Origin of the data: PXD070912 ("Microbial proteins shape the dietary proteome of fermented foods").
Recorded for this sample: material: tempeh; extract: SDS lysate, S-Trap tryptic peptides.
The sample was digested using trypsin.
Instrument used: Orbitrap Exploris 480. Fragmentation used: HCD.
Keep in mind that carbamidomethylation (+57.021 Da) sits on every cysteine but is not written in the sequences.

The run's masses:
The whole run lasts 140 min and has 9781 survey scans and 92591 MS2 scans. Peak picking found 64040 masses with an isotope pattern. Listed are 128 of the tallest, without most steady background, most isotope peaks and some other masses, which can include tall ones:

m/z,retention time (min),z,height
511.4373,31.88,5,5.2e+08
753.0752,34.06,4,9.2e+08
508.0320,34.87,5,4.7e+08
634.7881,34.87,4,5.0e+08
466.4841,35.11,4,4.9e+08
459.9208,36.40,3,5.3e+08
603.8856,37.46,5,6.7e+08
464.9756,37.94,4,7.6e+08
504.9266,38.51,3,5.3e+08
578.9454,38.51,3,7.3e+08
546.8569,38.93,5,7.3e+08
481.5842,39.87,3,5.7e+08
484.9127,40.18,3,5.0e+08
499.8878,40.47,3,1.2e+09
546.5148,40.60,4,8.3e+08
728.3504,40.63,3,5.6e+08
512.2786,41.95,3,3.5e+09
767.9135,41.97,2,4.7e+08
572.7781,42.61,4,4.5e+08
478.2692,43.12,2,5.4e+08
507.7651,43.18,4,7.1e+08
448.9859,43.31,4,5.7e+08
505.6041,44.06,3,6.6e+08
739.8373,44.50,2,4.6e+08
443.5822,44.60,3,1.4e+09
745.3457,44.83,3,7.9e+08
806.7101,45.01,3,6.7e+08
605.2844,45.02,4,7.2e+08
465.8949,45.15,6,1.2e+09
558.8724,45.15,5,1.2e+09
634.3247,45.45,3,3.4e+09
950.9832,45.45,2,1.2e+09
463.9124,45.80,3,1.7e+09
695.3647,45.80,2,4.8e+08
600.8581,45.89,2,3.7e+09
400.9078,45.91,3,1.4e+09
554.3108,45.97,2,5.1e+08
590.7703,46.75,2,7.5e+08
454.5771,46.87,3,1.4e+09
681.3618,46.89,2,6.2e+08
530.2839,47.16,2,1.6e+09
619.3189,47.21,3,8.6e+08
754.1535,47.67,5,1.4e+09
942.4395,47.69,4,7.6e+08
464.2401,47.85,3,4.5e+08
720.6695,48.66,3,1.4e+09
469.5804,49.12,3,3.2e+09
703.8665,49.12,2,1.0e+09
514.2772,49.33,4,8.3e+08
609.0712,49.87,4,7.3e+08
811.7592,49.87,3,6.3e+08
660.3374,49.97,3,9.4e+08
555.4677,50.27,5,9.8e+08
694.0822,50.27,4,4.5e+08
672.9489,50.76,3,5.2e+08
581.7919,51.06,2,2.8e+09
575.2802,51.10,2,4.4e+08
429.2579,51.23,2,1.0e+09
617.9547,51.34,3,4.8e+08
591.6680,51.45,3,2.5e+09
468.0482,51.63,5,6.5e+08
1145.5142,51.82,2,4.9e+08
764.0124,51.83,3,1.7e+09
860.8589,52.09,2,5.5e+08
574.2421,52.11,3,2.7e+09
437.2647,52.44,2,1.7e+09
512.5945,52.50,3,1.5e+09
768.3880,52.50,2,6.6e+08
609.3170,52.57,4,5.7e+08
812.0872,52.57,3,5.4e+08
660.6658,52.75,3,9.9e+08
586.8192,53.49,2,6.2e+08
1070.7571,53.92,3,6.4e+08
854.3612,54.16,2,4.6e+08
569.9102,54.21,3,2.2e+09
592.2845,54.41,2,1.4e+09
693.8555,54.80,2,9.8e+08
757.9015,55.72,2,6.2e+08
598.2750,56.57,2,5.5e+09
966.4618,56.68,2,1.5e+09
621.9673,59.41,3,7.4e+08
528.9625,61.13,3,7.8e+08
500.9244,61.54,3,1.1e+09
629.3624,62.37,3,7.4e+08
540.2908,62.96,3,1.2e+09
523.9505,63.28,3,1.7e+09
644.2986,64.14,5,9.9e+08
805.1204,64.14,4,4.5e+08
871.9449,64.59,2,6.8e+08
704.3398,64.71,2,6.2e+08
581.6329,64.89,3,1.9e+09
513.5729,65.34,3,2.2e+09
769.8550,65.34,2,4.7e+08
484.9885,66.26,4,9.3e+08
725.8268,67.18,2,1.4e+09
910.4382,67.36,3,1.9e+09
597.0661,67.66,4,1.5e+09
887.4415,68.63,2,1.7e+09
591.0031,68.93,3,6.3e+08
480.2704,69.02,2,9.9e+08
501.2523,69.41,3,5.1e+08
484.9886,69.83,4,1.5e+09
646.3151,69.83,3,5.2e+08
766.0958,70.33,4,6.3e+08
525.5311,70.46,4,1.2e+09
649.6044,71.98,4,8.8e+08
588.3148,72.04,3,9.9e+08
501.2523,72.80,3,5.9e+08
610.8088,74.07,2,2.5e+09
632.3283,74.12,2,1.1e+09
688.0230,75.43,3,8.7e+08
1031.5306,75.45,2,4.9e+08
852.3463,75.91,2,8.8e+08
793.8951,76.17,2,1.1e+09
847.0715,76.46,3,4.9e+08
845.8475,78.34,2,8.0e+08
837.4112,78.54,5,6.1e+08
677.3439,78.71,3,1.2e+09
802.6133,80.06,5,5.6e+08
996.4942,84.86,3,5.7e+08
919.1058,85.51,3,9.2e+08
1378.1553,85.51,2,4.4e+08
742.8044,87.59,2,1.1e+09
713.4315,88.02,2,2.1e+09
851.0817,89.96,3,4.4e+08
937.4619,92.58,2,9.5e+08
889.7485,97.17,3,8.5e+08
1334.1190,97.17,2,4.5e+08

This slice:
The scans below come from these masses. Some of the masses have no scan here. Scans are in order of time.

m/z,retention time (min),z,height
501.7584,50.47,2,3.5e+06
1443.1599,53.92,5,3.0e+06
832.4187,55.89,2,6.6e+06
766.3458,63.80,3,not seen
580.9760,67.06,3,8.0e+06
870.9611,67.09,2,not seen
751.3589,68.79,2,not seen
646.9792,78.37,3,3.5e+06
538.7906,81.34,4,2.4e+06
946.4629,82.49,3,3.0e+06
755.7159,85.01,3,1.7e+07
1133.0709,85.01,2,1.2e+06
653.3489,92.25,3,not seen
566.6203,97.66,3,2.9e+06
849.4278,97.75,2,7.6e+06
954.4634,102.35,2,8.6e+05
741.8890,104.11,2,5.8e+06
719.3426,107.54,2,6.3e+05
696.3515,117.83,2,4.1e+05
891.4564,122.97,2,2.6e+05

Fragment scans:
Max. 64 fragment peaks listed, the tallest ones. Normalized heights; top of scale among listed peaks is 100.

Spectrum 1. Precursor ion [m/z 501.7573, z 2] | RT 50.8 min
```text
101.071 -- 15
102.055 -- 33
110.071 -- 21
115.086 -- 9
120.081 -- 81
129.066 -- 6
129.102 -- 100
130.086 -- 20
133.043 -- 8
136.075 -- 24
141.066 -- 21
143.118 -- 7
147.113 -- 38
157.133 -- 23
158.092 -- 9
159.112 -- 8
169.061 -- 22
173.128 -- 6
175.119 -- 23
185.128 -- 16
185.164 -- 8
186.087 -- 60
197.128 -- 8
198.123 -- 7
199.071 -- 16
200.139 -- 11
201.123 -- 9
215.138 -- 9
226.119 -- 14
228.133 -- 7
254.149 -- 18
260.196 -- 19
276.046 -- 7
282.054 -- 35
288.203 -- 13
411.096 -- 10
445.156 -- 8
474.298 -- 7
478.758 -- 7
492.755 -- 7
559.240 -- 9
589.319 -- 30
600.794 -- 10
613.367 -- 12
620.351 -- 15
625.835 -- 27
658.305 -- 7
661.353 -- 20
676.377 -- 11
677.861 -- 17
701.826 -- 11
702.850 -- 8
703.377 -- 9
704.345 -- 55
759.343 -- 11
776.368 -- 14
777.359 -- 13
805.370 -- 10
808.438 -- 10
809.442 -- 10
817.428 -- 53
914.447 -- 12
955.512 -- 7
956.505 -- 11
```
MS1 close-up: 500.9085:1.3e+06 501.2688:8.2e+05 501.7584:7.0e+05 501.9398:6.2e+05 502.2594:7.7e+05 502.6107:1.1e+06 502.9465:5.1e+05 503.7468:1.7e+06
Putative IDs:
1. ANLDDDVIK	0.99
Annotation: 147.113 is y1; 260.196 is y2; 589.319 is y5; 704.345 is y6; 817.428 is y7; 186.087 is b2; 129.102 is y1-H2O; 130.086 is y1-NH3; 914.447 is y8-NH3; 169.061 is b2-NH3; 158.092 is a2; 492.755 is precursor-H2O++; 445.156 is int(DDDV)

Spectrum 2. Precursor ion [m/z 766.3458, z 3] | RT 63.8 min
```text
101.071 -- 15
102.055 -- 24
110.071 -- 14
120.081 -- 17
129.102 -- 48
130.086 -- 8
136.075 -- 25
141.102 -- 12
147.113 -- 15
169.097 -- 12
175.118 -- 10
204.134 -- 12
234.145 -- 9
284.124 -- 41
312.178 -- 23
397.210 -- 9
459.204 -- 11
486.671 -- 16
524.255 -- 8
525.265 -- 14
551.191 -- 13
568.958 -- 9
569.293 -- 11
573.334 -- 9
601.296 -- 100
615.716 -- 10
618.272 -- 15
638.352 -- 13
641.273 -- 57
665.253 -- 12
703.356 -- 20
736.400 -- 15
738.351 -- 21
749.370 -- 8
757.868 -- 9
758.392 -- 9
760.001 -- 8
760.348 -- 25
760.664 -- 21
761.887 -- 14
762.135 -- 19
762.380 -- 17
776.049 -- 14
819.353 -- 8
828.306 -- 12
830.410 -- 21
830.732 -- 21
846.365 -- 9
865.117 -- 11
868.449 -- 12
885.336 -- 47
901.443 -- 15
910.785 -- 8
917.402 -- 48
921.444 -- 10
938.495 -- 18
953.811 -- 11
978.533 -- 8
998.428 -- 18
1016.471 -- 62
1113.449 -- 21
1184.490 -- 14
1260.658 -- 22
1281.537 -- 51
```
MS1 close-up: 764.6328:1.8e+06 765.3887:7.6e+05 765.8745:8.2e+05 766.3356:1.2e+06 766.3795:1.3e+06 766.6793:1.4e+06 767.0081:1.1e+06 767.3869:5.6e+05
Putative IDs:
1. TSDAKDPMAVPADLGYDENCK	0.90
Annotation: 147.113 is y1; 665.253 is y5; 885.336 is y7; 998.428 is y8; 1113.449 is y9; 1184.490 is y10; 1281.537 is y11; 641.273 is y11++; 618.272 is b6; 846.365 is b8; 917.402 is b9; 459.204 is b9++; 1016.471 is b10; 129.102 is y1-H2O; 130.086 is y1-NH3; 760.664 is precursor-NH3+++; 284.124 is int(PAD); 397.210 is int(PADL); 102.055 is E immonium; 136.075 is Y immonium

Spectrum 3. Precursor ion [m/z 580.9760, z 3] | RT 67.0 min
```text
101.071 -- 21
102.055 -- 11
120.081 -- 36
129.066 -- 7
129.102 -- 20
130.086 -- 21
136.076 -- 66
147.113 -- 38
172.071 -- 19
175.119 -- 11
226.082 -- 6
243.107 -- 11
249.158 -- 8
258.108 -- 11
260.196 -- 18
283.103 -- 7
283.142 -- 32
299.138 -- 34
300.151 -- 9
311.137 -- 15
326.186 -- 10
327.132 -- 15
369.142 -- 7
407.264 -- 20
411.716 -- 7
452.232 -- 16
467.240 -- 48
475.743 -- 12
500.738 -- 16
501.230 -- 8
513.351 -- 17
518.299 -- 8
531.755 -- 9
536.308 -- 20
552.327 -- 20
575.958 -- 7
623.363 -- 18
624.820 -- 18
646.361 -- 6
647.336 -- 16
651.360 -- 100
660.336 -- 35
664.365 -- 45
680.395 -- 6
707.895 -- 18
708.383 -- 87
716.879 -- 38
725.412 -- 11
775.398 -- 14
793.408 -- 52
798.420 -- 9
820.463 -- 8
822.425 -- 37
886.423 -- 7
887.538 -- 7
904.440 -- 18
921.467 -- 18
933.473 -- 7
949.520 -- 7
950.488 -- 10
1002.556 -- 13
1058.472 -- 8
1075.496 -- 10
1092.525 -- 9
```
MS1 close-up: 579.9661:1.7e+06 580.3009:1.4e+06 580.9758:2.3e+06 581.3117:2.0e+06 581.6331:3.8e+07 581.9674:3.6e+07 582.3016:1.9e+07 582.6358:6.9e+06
Putative IDs:
1. YYIGEIDSSTVPLKR	0.90
Annotation: 175.119 is y1; 513.351 is y4; 887.538 is y8; 1002.556 is y9; 651.360 is y12++; 707.895 is y13++; 327.132 is b2; 775.398 is b14-NH3++; 299.138 is a2; 102.055 is E immonium; 136.076 is Y immonium
Probable second peptide in the scan: RFYLAGNQEQEFLK (3+, m/z 581.63): 147.113 is y1; 260.196 is y2; 407.264 is y3; 467.240 is b3; 536.308 is y4; 664.365 is y5; 708.383 is b6; 793.408 is y6; 822.425 is b7; 921.467 is y7; 950.488 is b8; 1092.525 is y9

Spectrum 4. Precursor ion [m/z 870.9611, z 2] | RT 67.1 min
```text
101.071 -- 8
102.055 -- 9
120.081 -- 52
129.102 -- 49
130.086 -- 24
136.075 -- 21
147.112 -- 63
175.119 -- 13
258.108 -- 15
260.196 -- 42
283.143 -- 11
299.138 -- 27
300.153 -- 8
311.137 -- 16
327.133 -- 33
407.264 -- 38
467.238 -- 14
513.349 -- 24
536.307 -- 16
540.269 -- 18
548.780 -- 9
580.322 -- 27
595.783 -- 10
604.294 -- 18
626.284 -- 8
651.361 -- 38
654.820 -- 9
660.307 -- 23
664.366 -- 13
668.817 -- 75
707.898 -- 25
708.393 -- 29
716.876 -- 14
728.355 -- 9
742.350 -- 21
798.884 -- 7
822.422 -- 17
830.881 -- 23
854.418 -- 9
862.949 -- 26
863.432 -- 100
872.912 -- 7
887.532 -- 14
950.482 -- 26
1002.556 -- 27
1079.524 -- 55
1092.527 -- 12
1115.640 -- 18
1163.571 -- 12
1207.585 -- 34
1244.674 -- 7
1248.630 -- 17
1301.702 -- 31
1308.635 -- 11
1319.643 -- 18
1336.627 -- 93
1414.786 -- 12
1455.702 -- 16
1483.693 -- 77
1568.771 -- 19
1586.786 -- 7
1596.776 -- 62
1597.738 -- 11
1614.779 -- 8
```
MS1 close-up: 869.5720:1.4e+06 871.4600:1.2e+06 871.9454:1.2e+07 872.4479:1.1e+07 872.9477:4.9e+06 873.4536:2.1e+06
The same neutral mass as scan 3, in a different charge state and at about the same time. The peaks in common include that scan's b2, y1, y4, y8, y9, y12++ and y13++.
Putative IDs:
1. YYIGEIDSSTVPLKR	0.99
Annotation: 175.119 is y1; 513.349 is y4; 887.532 is y8; 1002.556 is y9; 1115.640 is y10; 1244.674 is y11; 1301.702 is y12; 651.361 is y12++; 1414.786 is y13; 707.898 is y13++; 327.133 is b2; 626.284 is b5; 299.138 is a2; 102.055 is E immonium; 136.075 is Y immonium
Probable second peptide in the scan: RFYLAGNQEQEFLK (2+, m/z 871.94): 147.112 is y1; 260.196 is y2; 407.264 is y3; 467.238 is b3; 536.307 is y4; 580.322 is b4; 664.366 is y5; 822.422 is b7; 950.482 is b8; 1079.524 is b9; 1092.527 is y9; 1163.571 is y10; 1207.585 is b10; 1336.627 is b11; 1483.693 is b12; 1586.786 is y13; 1596.776 is b13

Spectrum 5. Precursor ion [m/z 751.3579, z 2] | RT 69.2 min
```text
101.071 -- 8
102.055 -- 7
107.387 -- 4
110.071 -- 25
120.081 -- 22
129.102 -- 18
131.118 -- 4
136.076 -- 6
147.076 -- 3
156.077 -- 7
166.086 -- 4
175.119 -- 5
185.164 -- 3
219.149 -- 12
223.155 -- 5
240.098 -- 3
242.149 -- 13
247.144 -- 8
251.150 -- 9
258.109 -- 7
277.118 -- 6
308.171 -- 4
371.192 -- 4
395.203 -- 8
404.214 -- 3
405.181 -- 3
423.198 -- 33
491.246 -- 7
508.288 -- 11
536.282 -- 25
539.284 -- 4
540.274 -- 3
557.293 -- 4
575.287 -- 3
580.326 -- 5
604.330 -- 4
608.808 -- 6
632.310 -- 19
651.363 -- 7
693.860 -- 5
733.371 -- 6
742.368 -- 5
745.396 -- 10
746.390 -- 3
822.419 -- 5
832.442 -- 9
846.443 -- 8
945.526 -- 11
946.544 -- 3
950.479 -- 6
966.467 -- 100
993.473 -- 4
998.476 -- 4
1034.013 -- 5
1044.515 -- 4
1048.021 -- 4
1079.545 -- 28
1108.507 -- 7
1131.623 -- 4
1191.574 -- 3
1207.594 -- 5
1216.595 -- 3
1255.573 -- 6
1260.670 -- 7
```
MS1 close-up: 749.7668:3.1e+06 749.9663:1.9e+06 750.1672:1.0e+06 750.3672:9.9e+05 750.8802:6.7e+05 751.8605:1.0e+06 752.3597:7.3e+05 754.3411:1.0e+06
Putative IDs:
1. VFFDM[+15.9949]TIGGQSAGR	0.99
Annotation: 175.119 is y1; 575.287 is y6; 632.310 is y7; 745.396 is y8; 846.443 is y9; 993.473 is y10; 1108.507 is y11; 1255.573 is y12; 247.144 is b2; 1191.574 is y12-CH4SO; 219.149 is a2; 101.071 is Q immonium; 120.081 is F immonium

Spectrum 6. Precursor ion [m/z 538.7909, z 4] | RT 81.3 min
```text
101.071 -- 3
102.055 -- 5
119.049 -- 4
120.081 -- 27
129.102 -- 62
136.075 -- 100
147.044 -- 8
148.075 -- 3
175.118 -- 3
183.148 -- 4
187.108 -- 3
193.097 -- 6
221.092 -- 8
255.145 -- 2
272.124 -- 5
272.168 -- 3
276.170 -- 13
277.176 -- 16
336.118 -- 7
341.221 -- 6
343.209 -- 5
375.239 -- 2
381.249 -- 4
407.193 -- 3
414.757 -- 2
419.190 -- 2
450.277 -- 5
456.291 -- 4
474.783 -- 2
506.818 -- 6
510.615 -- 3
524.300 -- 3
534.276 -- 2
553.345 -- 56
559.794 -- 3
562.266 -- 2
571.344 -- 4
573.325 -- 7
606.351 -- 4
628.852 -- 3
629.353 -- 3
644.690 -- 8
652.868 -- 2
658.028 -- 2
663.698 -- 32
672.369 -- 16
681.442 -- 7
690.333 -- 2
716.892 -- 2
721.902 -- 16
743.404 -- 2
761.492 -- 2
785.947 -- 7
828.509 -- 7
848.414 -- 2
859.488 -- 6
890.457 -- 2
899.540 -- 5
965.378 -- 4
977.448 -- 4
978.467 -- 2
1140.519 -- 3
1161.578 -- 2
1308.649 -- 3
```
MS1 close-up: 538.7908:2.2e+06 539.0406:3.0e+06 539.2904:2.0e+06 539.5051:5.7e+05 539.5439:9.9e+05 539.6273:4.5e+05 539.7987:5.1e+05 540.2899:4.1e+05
Putative IDs:
1. YGDVFKVSDELAFKPIAPR	0.99
Annotation: 175.118 is y1; 272.168 is y2; 343.209 is y3; 456.291 is y4; 553.345 is y5; 277.176 is y5++; 681.442 is y6; 341.221 is y6++; 828.509 is y7; 414.757 is y7++; 899.540 is y8; 450.277 is y8++; 506.818 is y9++; 571.344 is y10++; 628.852 is y11++; 672.369 is y12++; 721.902 is y13++; 785.947 is y14++; 524.300 is y14+++; 859.488 is y15++; 573.325 is y15+++; 606.351 is y16+++; 644.690 is y17+++; 663.698 is y18+++; 221.092 is b2; 336.118 is b3; 1140.519 is b10; 255.145 is y2-NH3; 193.097 is a2; 187.108 is int(VS); 272.124 is int(GDV); 276.170 is int(FK); 375.239 is int(VFK); 419.190 is int(GDVF); 102.055 is E immonium; 120.081 is F immonium; 136.075 is Y immonium; 629.353 is y11++ isotope

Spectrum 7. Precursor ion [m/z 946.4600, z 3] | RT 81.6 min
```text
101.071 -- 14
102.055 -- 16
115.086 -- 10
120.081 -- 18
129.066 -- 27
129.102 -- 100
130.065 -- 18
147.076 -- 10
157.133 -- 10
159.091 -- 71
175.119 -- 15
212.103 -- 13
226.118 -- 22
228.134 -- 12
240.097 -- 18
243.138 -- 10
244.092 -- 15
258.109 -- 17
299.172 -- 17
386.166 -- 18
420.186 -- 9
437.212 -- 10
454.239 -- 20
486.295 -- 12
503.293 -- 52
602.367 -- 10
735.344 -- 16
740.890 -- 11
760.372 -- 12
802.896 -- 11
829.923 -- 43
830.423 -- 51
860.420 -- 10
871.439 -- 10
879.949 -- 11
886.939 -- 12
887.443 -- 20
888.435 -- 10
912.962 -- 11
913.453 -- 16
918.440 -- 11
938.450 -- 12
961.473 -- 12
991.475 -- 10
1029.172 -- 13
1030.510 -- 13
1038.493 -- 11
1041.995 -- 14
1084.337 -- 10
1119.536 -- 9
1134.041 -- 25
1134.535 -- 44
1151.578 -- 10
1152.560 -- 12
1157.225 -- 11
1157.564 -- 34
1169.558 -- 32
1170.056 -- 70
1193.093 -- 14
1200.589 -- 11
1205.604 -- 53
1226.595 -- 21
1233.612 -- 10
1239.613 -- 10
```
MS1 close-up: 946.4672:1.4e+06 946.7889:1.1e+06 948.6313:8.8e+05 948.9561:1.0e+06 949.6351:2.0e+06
Putative IDs: no peptide assigned

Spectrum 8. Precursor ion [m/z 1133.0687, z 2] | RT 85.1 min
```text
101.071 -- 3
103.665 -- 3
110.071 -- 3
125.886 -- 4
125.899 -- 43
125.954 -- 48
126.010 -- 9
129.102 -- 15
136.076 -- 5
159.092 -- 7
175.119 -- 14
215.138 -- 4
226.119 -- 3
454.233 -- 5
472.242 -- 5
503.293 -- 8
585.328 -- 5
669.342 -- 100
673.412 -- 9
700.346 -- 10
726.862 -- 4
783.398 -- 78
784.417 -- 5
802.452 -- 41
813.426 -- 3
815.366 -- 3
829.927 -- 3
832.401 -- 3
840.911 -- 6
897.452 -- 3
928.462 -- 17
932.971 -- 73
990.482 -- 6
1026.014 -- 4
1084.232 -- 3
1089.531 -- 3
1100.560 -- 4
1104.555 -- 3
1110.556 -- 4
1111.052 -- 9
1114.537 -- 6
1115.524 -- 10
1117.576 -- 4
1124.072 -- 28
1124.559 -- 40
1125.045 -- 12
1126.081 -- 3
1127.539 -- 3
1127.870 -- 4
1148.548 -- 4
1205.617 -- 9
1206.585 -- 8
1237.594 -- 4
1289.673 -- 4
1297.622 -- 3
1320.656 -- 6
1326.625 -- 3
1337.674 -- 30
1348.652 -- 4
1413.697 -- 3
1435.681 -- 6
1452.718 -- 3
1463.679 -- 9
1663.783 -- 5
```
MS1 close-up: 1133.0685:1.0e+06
Putative IDs:
1. ITADALDLDGYTVDEALASRR	0.99
Annotation: 175.119 is y1; 673.412 is y6; 802.452 is y7; 1117.576 is y10; 1337.674 is y12; 669.342 is y12++; 1452.718 is y13; 726.862 is y13++; 783.398 is y14++; 840.911 is y15++; 897.452 is y16++; 932.971 is y17++; 990.482 is y18++; 1026.014 is y19++; 215.138 is b2; 472.242 is b5; 585.328 is b6; 700.346 is b7; 813.426 is b8; 928.462 is b9; 1148.548 is b11; 1348.652 is b13; 1463.679 is b14; 1663.783 is b16; 1100.560 is y10-NH3; 1320.656 is y12-NH3; 1435.681 is y13-NH3; 832.401 is y15-NH3++; 454.233 is b5-H2O; 1124.072 is precursor-H2O++; 1124.559 is precursor-NH3++; 136.076 is Y immonium

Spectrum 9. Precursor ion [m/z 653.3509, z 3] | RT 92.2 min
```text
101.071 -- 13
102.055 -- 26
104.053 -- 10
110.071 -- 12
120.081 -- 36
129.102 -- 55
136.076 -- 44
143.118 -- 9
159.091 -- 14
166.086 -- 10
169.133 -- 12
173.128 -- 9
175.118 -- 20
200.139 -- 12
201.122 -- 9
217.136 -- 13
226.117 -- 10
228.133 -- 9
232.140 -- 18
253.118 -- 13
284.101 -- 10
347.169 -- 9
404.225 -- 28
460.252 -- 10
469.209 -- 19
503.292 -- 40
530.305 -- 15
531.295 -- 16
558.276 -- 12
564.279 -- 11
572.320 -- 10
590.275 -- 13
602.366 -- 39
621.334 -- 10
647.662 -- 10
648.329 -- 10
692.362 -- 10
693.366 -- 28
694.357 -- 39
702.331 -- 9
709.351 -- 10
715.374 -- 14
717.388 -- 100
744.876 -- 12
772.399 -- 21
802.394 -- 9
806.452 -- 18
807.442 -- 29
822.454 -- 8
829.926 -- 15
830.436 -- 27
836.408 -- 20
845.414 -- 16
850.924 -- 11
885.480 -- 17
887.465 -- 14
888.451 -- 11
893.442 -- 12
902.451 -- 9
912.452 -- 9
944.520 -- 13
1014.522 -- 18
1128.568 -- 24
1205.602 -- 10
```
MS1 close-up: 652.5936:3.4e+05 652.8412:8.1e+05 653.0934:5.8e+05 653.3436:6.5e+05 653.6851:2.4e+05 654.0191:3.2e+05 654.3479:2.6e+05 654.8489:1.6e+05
Putative IDs:
1. APFTQGLGLENIDVVTQR	0.99
Annotation: 175.118 is y1; 404.225 is y3; 503.292 is y4; 602.366 is y5; 717.388 is y6; 944.520 is y8; 715.374 is b7; 772.399 is b8; 885.480 is b9; 1014.522 is b10; 1128.568 is b11; 228.133 is int(GLG); 101.071 is Q immonium; 102.055 is E immonium; 120.081 is F immonium

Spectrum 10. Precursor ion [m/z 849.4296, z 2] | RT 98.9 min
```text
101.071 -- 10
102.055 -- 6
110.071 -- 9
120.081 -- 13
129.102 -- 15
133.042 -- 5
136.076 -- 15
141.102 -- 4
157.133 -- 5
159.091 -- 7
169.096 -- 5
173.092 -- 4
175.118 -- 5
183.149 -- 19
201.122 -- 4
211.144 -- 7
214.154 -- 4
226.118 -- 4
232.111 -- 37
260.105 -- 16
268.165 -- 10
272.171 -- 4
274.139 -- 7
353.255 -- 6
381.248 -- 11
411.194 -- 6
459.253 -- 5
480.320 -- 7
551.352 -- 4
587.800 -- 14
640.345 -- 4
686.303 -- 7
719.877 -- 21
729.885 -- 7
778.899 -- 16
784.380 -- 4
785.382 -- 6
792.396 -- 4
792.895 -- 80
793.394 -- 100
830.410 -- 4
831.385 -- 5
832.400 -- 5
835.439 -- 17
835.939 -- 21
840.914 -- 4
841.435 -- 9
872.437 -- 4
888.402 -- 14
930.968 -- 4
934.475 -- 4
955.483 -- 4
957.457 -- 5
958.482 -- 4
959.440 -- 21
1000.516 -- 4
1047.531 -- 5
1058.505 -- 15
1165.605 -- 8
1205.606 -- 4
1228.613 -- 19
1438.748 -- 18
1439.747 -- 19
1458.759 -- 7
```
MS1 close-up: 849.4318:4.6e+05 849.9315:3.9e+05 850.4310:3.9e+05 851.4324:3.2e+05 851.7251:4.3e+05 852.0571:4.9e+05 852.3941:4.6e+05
Putative IDs:
1. CVPIGLVAGFCIHPTG	0.99
Annotation: 274.139 is y3; 411.194 is y4; 831.385 is y7; 888.402 is y8; 959.440 is y9; 1058.505 is y10; 1228.613 is y12; 1438.748 is y14; 719.877 is y14++; 260.105 is b2; 640.345 is b6; 133.042 is a1; 232.111 is a2; 840.914 is precursor-NH3++; 268.165 is int(PIG); 381.248 is int(PIGL); 480.320 is int(PIGLV); 551.352 is int(PIGLVA); 110.071 is H immonium; 120.081 is F immonium; 1439.747 is y14 isotope

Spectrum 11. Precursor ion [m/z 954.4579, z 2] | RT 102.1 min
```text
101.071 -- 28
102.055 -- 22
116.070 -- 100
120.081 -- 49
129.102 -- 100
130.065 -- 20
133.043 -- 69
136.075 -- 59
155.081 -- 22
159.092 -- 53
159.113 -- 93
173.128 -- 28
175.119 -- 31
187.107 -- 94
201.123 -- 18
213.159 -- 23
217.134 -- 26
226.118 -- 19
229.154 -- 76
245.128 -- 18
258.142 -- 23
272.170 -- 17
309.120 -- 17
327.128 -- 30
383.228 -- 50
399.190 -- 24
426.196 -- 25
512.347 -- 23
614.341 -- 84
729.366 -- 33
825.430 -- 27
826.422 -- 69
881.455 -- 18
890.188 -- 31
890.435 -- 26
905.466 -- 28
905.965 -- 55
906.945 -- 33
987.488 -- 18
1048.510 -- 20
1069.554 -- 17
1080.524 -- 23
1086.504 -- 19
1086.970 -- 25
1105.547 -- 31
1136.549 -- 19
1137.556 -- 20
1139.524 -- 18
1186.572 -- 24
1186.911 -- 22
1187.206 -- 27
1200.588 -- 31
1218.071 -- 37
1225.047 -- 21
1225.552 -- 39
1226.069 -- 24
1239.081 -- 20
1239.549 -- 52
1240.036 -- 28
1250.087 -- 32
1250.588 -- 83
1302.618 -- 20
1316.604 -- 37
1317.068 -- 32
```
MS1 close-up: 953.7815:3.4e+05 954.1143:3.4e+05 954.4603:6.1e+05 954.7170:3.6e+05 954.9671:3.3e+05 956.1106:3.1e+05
Putative IDs:
1. GRRGGFSNGETGDEGRPR with an M+3 precursor	0.45
2. GRRGGFSN[+0.9840]GETGDEGRPR with an M+2 precursor	0.10
3. something else	0.45
Either deamidation, or the instrument picked a heavier isotope.
Annotation for the first candidate: 175.119 is y1; 272.170 is y2; 614.341 is y5; 729.366 is y6; 102.055 is E immonium; 120.081 is F immonium

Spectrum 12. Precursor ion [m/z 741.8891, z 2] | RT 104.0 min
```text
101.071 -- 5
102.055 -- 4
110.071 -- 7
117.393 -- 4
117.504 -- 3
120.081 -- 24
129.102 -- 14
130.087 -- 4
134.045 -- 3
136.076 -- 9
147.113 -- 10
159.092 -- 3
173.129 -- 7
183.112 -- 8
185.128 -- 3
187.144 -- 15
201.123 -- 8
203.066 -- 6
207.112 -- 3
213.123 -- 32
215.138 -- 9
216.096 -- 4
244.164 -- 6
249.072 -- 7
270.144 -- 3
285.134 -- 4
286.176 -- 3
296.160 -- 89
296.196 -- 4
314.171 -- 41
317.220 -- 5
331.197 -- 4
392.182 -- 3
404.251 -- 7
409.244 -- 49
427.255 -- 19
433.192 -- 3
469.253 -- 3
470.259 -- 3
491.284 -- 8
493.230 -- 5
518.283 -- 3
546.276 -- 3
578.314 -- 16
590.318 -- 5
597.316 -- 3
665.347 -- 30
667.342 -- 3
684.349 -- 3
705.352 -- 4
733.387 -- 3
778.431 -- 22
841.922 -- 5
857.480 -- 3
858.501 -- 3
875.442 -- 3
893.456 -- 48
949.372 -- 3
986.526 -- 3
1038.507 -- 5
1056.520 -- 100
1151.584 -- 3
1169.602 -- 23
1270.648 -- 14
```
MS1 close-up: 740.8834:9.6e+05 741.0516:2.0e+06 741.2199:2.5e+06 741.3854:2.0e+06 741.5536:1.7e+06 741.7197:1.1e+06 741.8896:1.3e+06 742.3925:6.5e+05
Putative IDs:
1. [+42.0106]-AVTLYDLSSSSGLK	0.99
Annotation: 147.113 is y1; 317.220 is y3; 404.251 is y4; 491.284 is y5; 578.314 is y6; 665.347 is y7; 778.431 is y8; 893.456 is y9; 1056.520 is y10; 1169.602 is y11; 1270.648 is y12; 213.123 is b2; 314.171 is b3; 427.255 is b4; 590.318 is b5; 705.352 is b6; 129.102 is y1-H2O; 130.087 is y1-NH3; 875.442 is y9-H2O; 1038.507 is y10-H2O; 1151.584 is y11-H2O; 296.160 is b3-H2O; 409.244 is b4-H2O; 185.128 is a2; 286.176 is a3; 173.129 is int(VT-CO); 183.112 is int(VT-H2O); 187.144 is int(TL-CO); 201.123 is int(VT); 215.138 is int(TL); 392.182 is int(LYD); 493.230 is int(TLYD); 136.076 is Y immonium
Probable second peptide in the scan: HFLAQSFNTNEDIAEKLQSPDDERKQIVTVEGGLSVISPK (6+, m/z 740.88): 244.164 is y2; 285.134 is b2; 331.197 is y3; 469.253 is b4; 597.316 is b5; 684.349 is b6

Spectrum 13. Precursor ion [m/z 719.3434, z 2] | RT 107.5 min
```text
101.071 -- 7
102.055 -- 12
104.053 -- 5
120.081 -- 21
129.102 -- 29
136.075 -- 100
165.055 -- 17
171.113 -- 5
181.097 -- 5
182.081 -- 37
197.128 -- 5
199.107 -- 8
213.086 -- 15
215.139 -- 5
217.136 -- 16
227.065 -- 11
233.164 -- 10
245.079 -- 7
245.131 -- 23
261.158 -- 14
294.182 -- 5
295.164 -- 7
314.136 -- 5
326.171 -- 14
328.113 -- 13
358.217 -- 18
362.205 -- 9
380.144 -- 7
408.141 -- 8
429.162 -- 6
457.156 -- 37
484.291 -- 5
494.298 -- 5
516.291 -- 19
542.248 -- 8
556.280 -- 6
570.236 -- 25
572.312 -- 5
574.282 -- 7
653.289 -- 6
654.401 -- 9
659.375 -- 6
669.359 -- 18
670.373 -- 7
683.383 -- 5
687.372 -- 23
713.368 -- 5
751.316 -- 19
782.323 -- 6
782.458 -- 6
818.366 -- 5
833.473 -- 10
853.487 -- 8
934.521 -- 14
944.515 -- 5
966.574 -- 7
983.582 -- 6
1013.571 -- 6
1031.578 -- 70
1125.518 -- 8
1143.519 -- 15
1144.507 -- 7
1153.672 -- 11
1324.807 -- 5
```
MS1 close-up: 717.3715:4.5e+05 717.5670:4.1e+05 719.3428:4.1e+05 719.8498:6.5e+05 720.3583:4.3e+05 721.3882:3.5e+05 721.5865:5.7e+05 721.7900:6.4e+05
Putative IDs:
1. FLTPDIPDDEIY	0.99
Annotation: 182.081 is y1; 295.164 is y2; 751.316 is y6; 261.158 is b2; 362.205 is b3; 574.282 is b5; 687.372 is b6; 1143.519 is b10; 556.280 is b5-H2O; 669.359 is b6-H2O; 1125.518 is b10-H2O; 233.164 is a2; 659.375 is a6; 314.136 is int(TPD); 326.171 is int(PDI); 328.113 is int(PDD); 457.156 is int(PDDE); 570.236 is int(PDDEI); 102.055 is E immonium; 120.081 is F immonium; 136.075 is Y immonium

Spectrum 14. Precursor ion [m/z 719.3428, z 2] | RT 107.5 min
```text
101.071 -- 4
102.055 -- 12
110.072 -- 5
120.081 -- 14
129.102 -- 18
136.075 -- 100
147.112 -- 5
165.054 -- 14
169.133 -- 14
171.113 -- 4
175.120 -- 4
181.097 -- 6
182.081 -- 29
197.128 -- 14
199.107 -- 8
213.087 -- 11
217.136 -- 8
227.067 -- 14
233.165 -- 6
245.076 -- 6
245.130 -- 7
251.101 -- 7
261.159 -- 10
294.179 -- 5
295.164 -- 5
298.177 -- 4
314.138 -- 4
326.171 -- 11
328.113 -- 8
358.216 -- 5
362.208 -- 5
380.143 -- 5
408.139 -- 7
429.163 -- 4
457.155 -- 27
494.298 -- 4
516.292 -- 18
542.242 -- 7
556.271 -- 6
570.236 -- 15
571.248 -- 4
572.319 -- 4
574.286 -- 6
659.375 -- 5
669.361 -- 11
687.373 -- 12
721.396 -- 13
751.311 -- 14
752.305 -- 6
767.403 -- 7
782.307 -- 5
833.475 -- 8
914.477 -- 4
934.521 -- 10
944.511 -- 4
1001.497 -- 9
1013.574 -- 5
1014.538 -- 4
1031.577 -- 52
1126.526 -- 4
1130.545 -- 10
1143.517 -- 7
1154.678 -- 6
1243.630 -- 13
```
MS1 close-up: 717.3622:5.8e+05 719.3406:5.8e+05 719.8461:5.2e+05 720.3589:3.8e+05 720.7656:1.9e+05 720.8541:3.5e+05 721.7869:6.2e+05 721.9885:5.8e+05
Same precursor as scan 13 and at about the same time. Shared peaks include that scan's b2, b3, b5, b6, b10, y1, y2 and y6.
Putative IDs:
1. FLTPDIPDDEIY	0.99
Annotation: 182.081 is y1; 295.164 is y2; 751.311 is y6; 261.159 is b2; 362.208 is b3; 574.286 is b5; 687.373 is b6; 1143.517 is b10; 556.271 is b5-H2O; 669.361 is b6-H2O; 233.165 is a2; 659.375 is a6; 326.171 is int(PDI); 328.113 is int(PDD); 457.155 is int(PDDE); 570.236 is int(PDDEI); 102.055 is E immonium; 120.081 is F immonium; 136.075 is Y immonium

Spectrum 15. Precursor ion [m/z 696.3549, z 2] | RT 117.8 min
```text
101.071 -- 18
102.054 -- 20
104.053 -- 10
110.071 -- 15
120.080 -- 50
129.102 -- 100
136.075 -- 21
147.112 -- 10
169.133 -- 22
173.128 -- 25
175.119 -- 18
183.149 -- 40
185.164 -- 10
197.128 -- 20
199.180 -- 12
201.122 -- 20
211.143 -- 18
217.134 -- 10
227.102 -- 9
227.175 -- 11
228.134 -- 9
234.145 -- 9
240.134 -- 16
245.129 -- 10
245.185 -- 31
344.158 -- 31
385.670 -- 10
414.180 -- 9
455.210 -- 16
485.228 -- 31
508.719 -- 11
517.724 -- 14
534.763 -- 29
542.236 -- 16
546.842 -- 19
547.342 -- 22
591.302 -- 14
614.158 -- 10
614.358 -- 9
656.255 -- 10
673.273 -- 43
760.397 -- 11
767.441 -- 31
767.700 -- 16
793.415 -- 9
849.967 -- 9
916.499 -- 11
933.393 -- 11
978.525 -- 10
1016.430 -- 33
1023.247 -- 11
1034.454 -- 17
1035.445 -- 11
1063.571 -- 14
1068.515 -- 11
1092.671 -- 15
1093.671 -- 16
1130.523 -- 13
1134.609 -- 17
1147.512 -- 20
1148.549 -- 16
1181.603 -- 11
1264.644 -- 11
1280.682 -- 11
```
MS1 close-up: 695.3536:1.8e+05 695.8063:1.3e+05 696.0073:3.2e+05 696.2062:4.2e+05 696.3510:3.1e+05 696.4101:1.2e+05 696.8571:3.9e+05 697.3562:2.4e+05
Putative IDs:
1. CGPVQMPYTLLL	0.99
Annotation: 245.185 is y2; 978.525 is y8; 414.180 is b4; 542.236 is b5; 673.273 is b6; 933.393 is b8; 1034.454 is b9; 1147.512 is b10; 227.175 is y2-H2O; 656.255 is b6-NH3; 1016.430 is b9-H2O; 101.071 is Q immonium; 104.053 is M immonium; 136.075 is Y immonium

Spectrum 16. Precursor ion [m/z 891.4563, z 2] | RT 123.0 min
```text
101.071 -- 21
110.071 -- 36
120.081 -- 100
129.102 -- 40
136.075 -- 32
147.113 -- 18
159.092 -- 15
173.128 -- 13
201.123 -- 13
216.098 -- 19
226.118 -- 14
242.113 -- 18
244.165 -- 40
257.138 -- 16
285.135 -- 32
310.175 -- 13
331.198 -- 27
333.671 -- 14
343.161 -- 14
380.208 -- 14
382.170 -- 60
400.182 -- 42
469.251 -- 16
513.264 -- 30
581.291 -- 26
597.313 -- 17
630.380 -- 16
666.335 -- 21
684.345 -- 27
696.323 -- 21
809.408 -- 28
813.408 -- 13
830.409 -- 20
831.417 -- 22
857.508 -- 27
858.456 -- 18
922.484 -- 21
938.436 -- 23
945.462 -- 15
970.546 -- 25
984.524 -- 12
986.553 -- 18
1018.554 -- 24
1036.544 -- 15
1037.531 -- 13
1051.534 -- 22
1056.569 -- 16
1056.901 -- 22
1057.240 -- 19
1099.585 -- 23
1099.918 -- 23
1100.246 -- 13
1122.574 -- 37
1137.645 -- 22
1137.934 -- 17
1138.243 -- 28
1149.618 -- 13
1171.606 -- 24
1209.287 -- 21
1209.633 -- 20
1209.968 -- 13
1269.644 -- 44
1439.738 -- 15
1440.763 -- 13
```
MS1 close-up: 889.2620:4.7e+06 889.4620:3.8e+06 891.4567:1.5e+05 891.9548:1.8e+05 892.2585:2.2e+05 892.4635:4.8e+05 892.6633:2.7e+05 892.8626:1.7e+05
Putative IDs:
1. [+42.0106]-AAGTGLFAEILDGDVYK	0.90
Annotation: 147.113 is y1; 310.175 is y2; 581.291 is y5; 696.323 is y6; 809.408 is y7; 922.484 is y8; 1051.534 is y9; 1122.574 is y10; 1269.644 is y11; 1439.738 is y13; 242.113 is b3; 343.161 is b4; 400.182 is b5; 513.264 is b6; 129.102 is y1-H2O; 382.170 is b5-H2O; 216.098 is int(GTG); 120.081 is F immonium; 136.075 is Y immonium

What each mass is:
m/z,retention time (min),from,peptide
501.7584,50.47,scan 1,ANLDDDVIK
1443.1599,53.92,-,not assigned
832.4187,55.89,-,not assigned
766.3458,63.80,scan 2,TSDAKDPMAVPADLGYDENCK
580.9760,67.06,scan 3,YYIGEIDSSTVPLKR
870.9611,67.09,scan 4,YYIGEIDSSTVPLKR
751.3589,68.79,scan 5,VFFDM[+15.9949]TIGGQSAGR
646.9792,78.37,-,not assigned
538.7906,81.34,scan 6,YGDVFKVSDELAFKPIAPR
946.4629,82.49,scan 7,not assigned
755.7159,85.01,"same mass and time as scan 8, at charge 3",ITADALDLDGYTVDEALASRR
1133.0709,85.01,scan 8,ITADALDLDGYTVDEALASRR
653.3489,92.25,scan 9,APFTQGLGLENIDVVTQR
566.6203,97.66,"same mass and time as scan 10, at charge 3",CVPIGLVAGFCIHPTG
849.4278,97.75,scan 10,CVPIGLVAGFCIHPTG
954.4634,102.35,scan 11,GRRGGFSNGETGDEGRPR with an M+3 precursor (only a guess)
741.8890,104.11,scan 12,[+42.0106]-AVTLYDLSSSSGLK
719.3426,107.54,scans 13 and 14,FLTPDIPDDEIY
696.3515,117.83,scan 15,CGPVQMPYTLLL
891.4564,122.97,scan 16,[+42.0106]-AAGTGLFAEILDGDVYK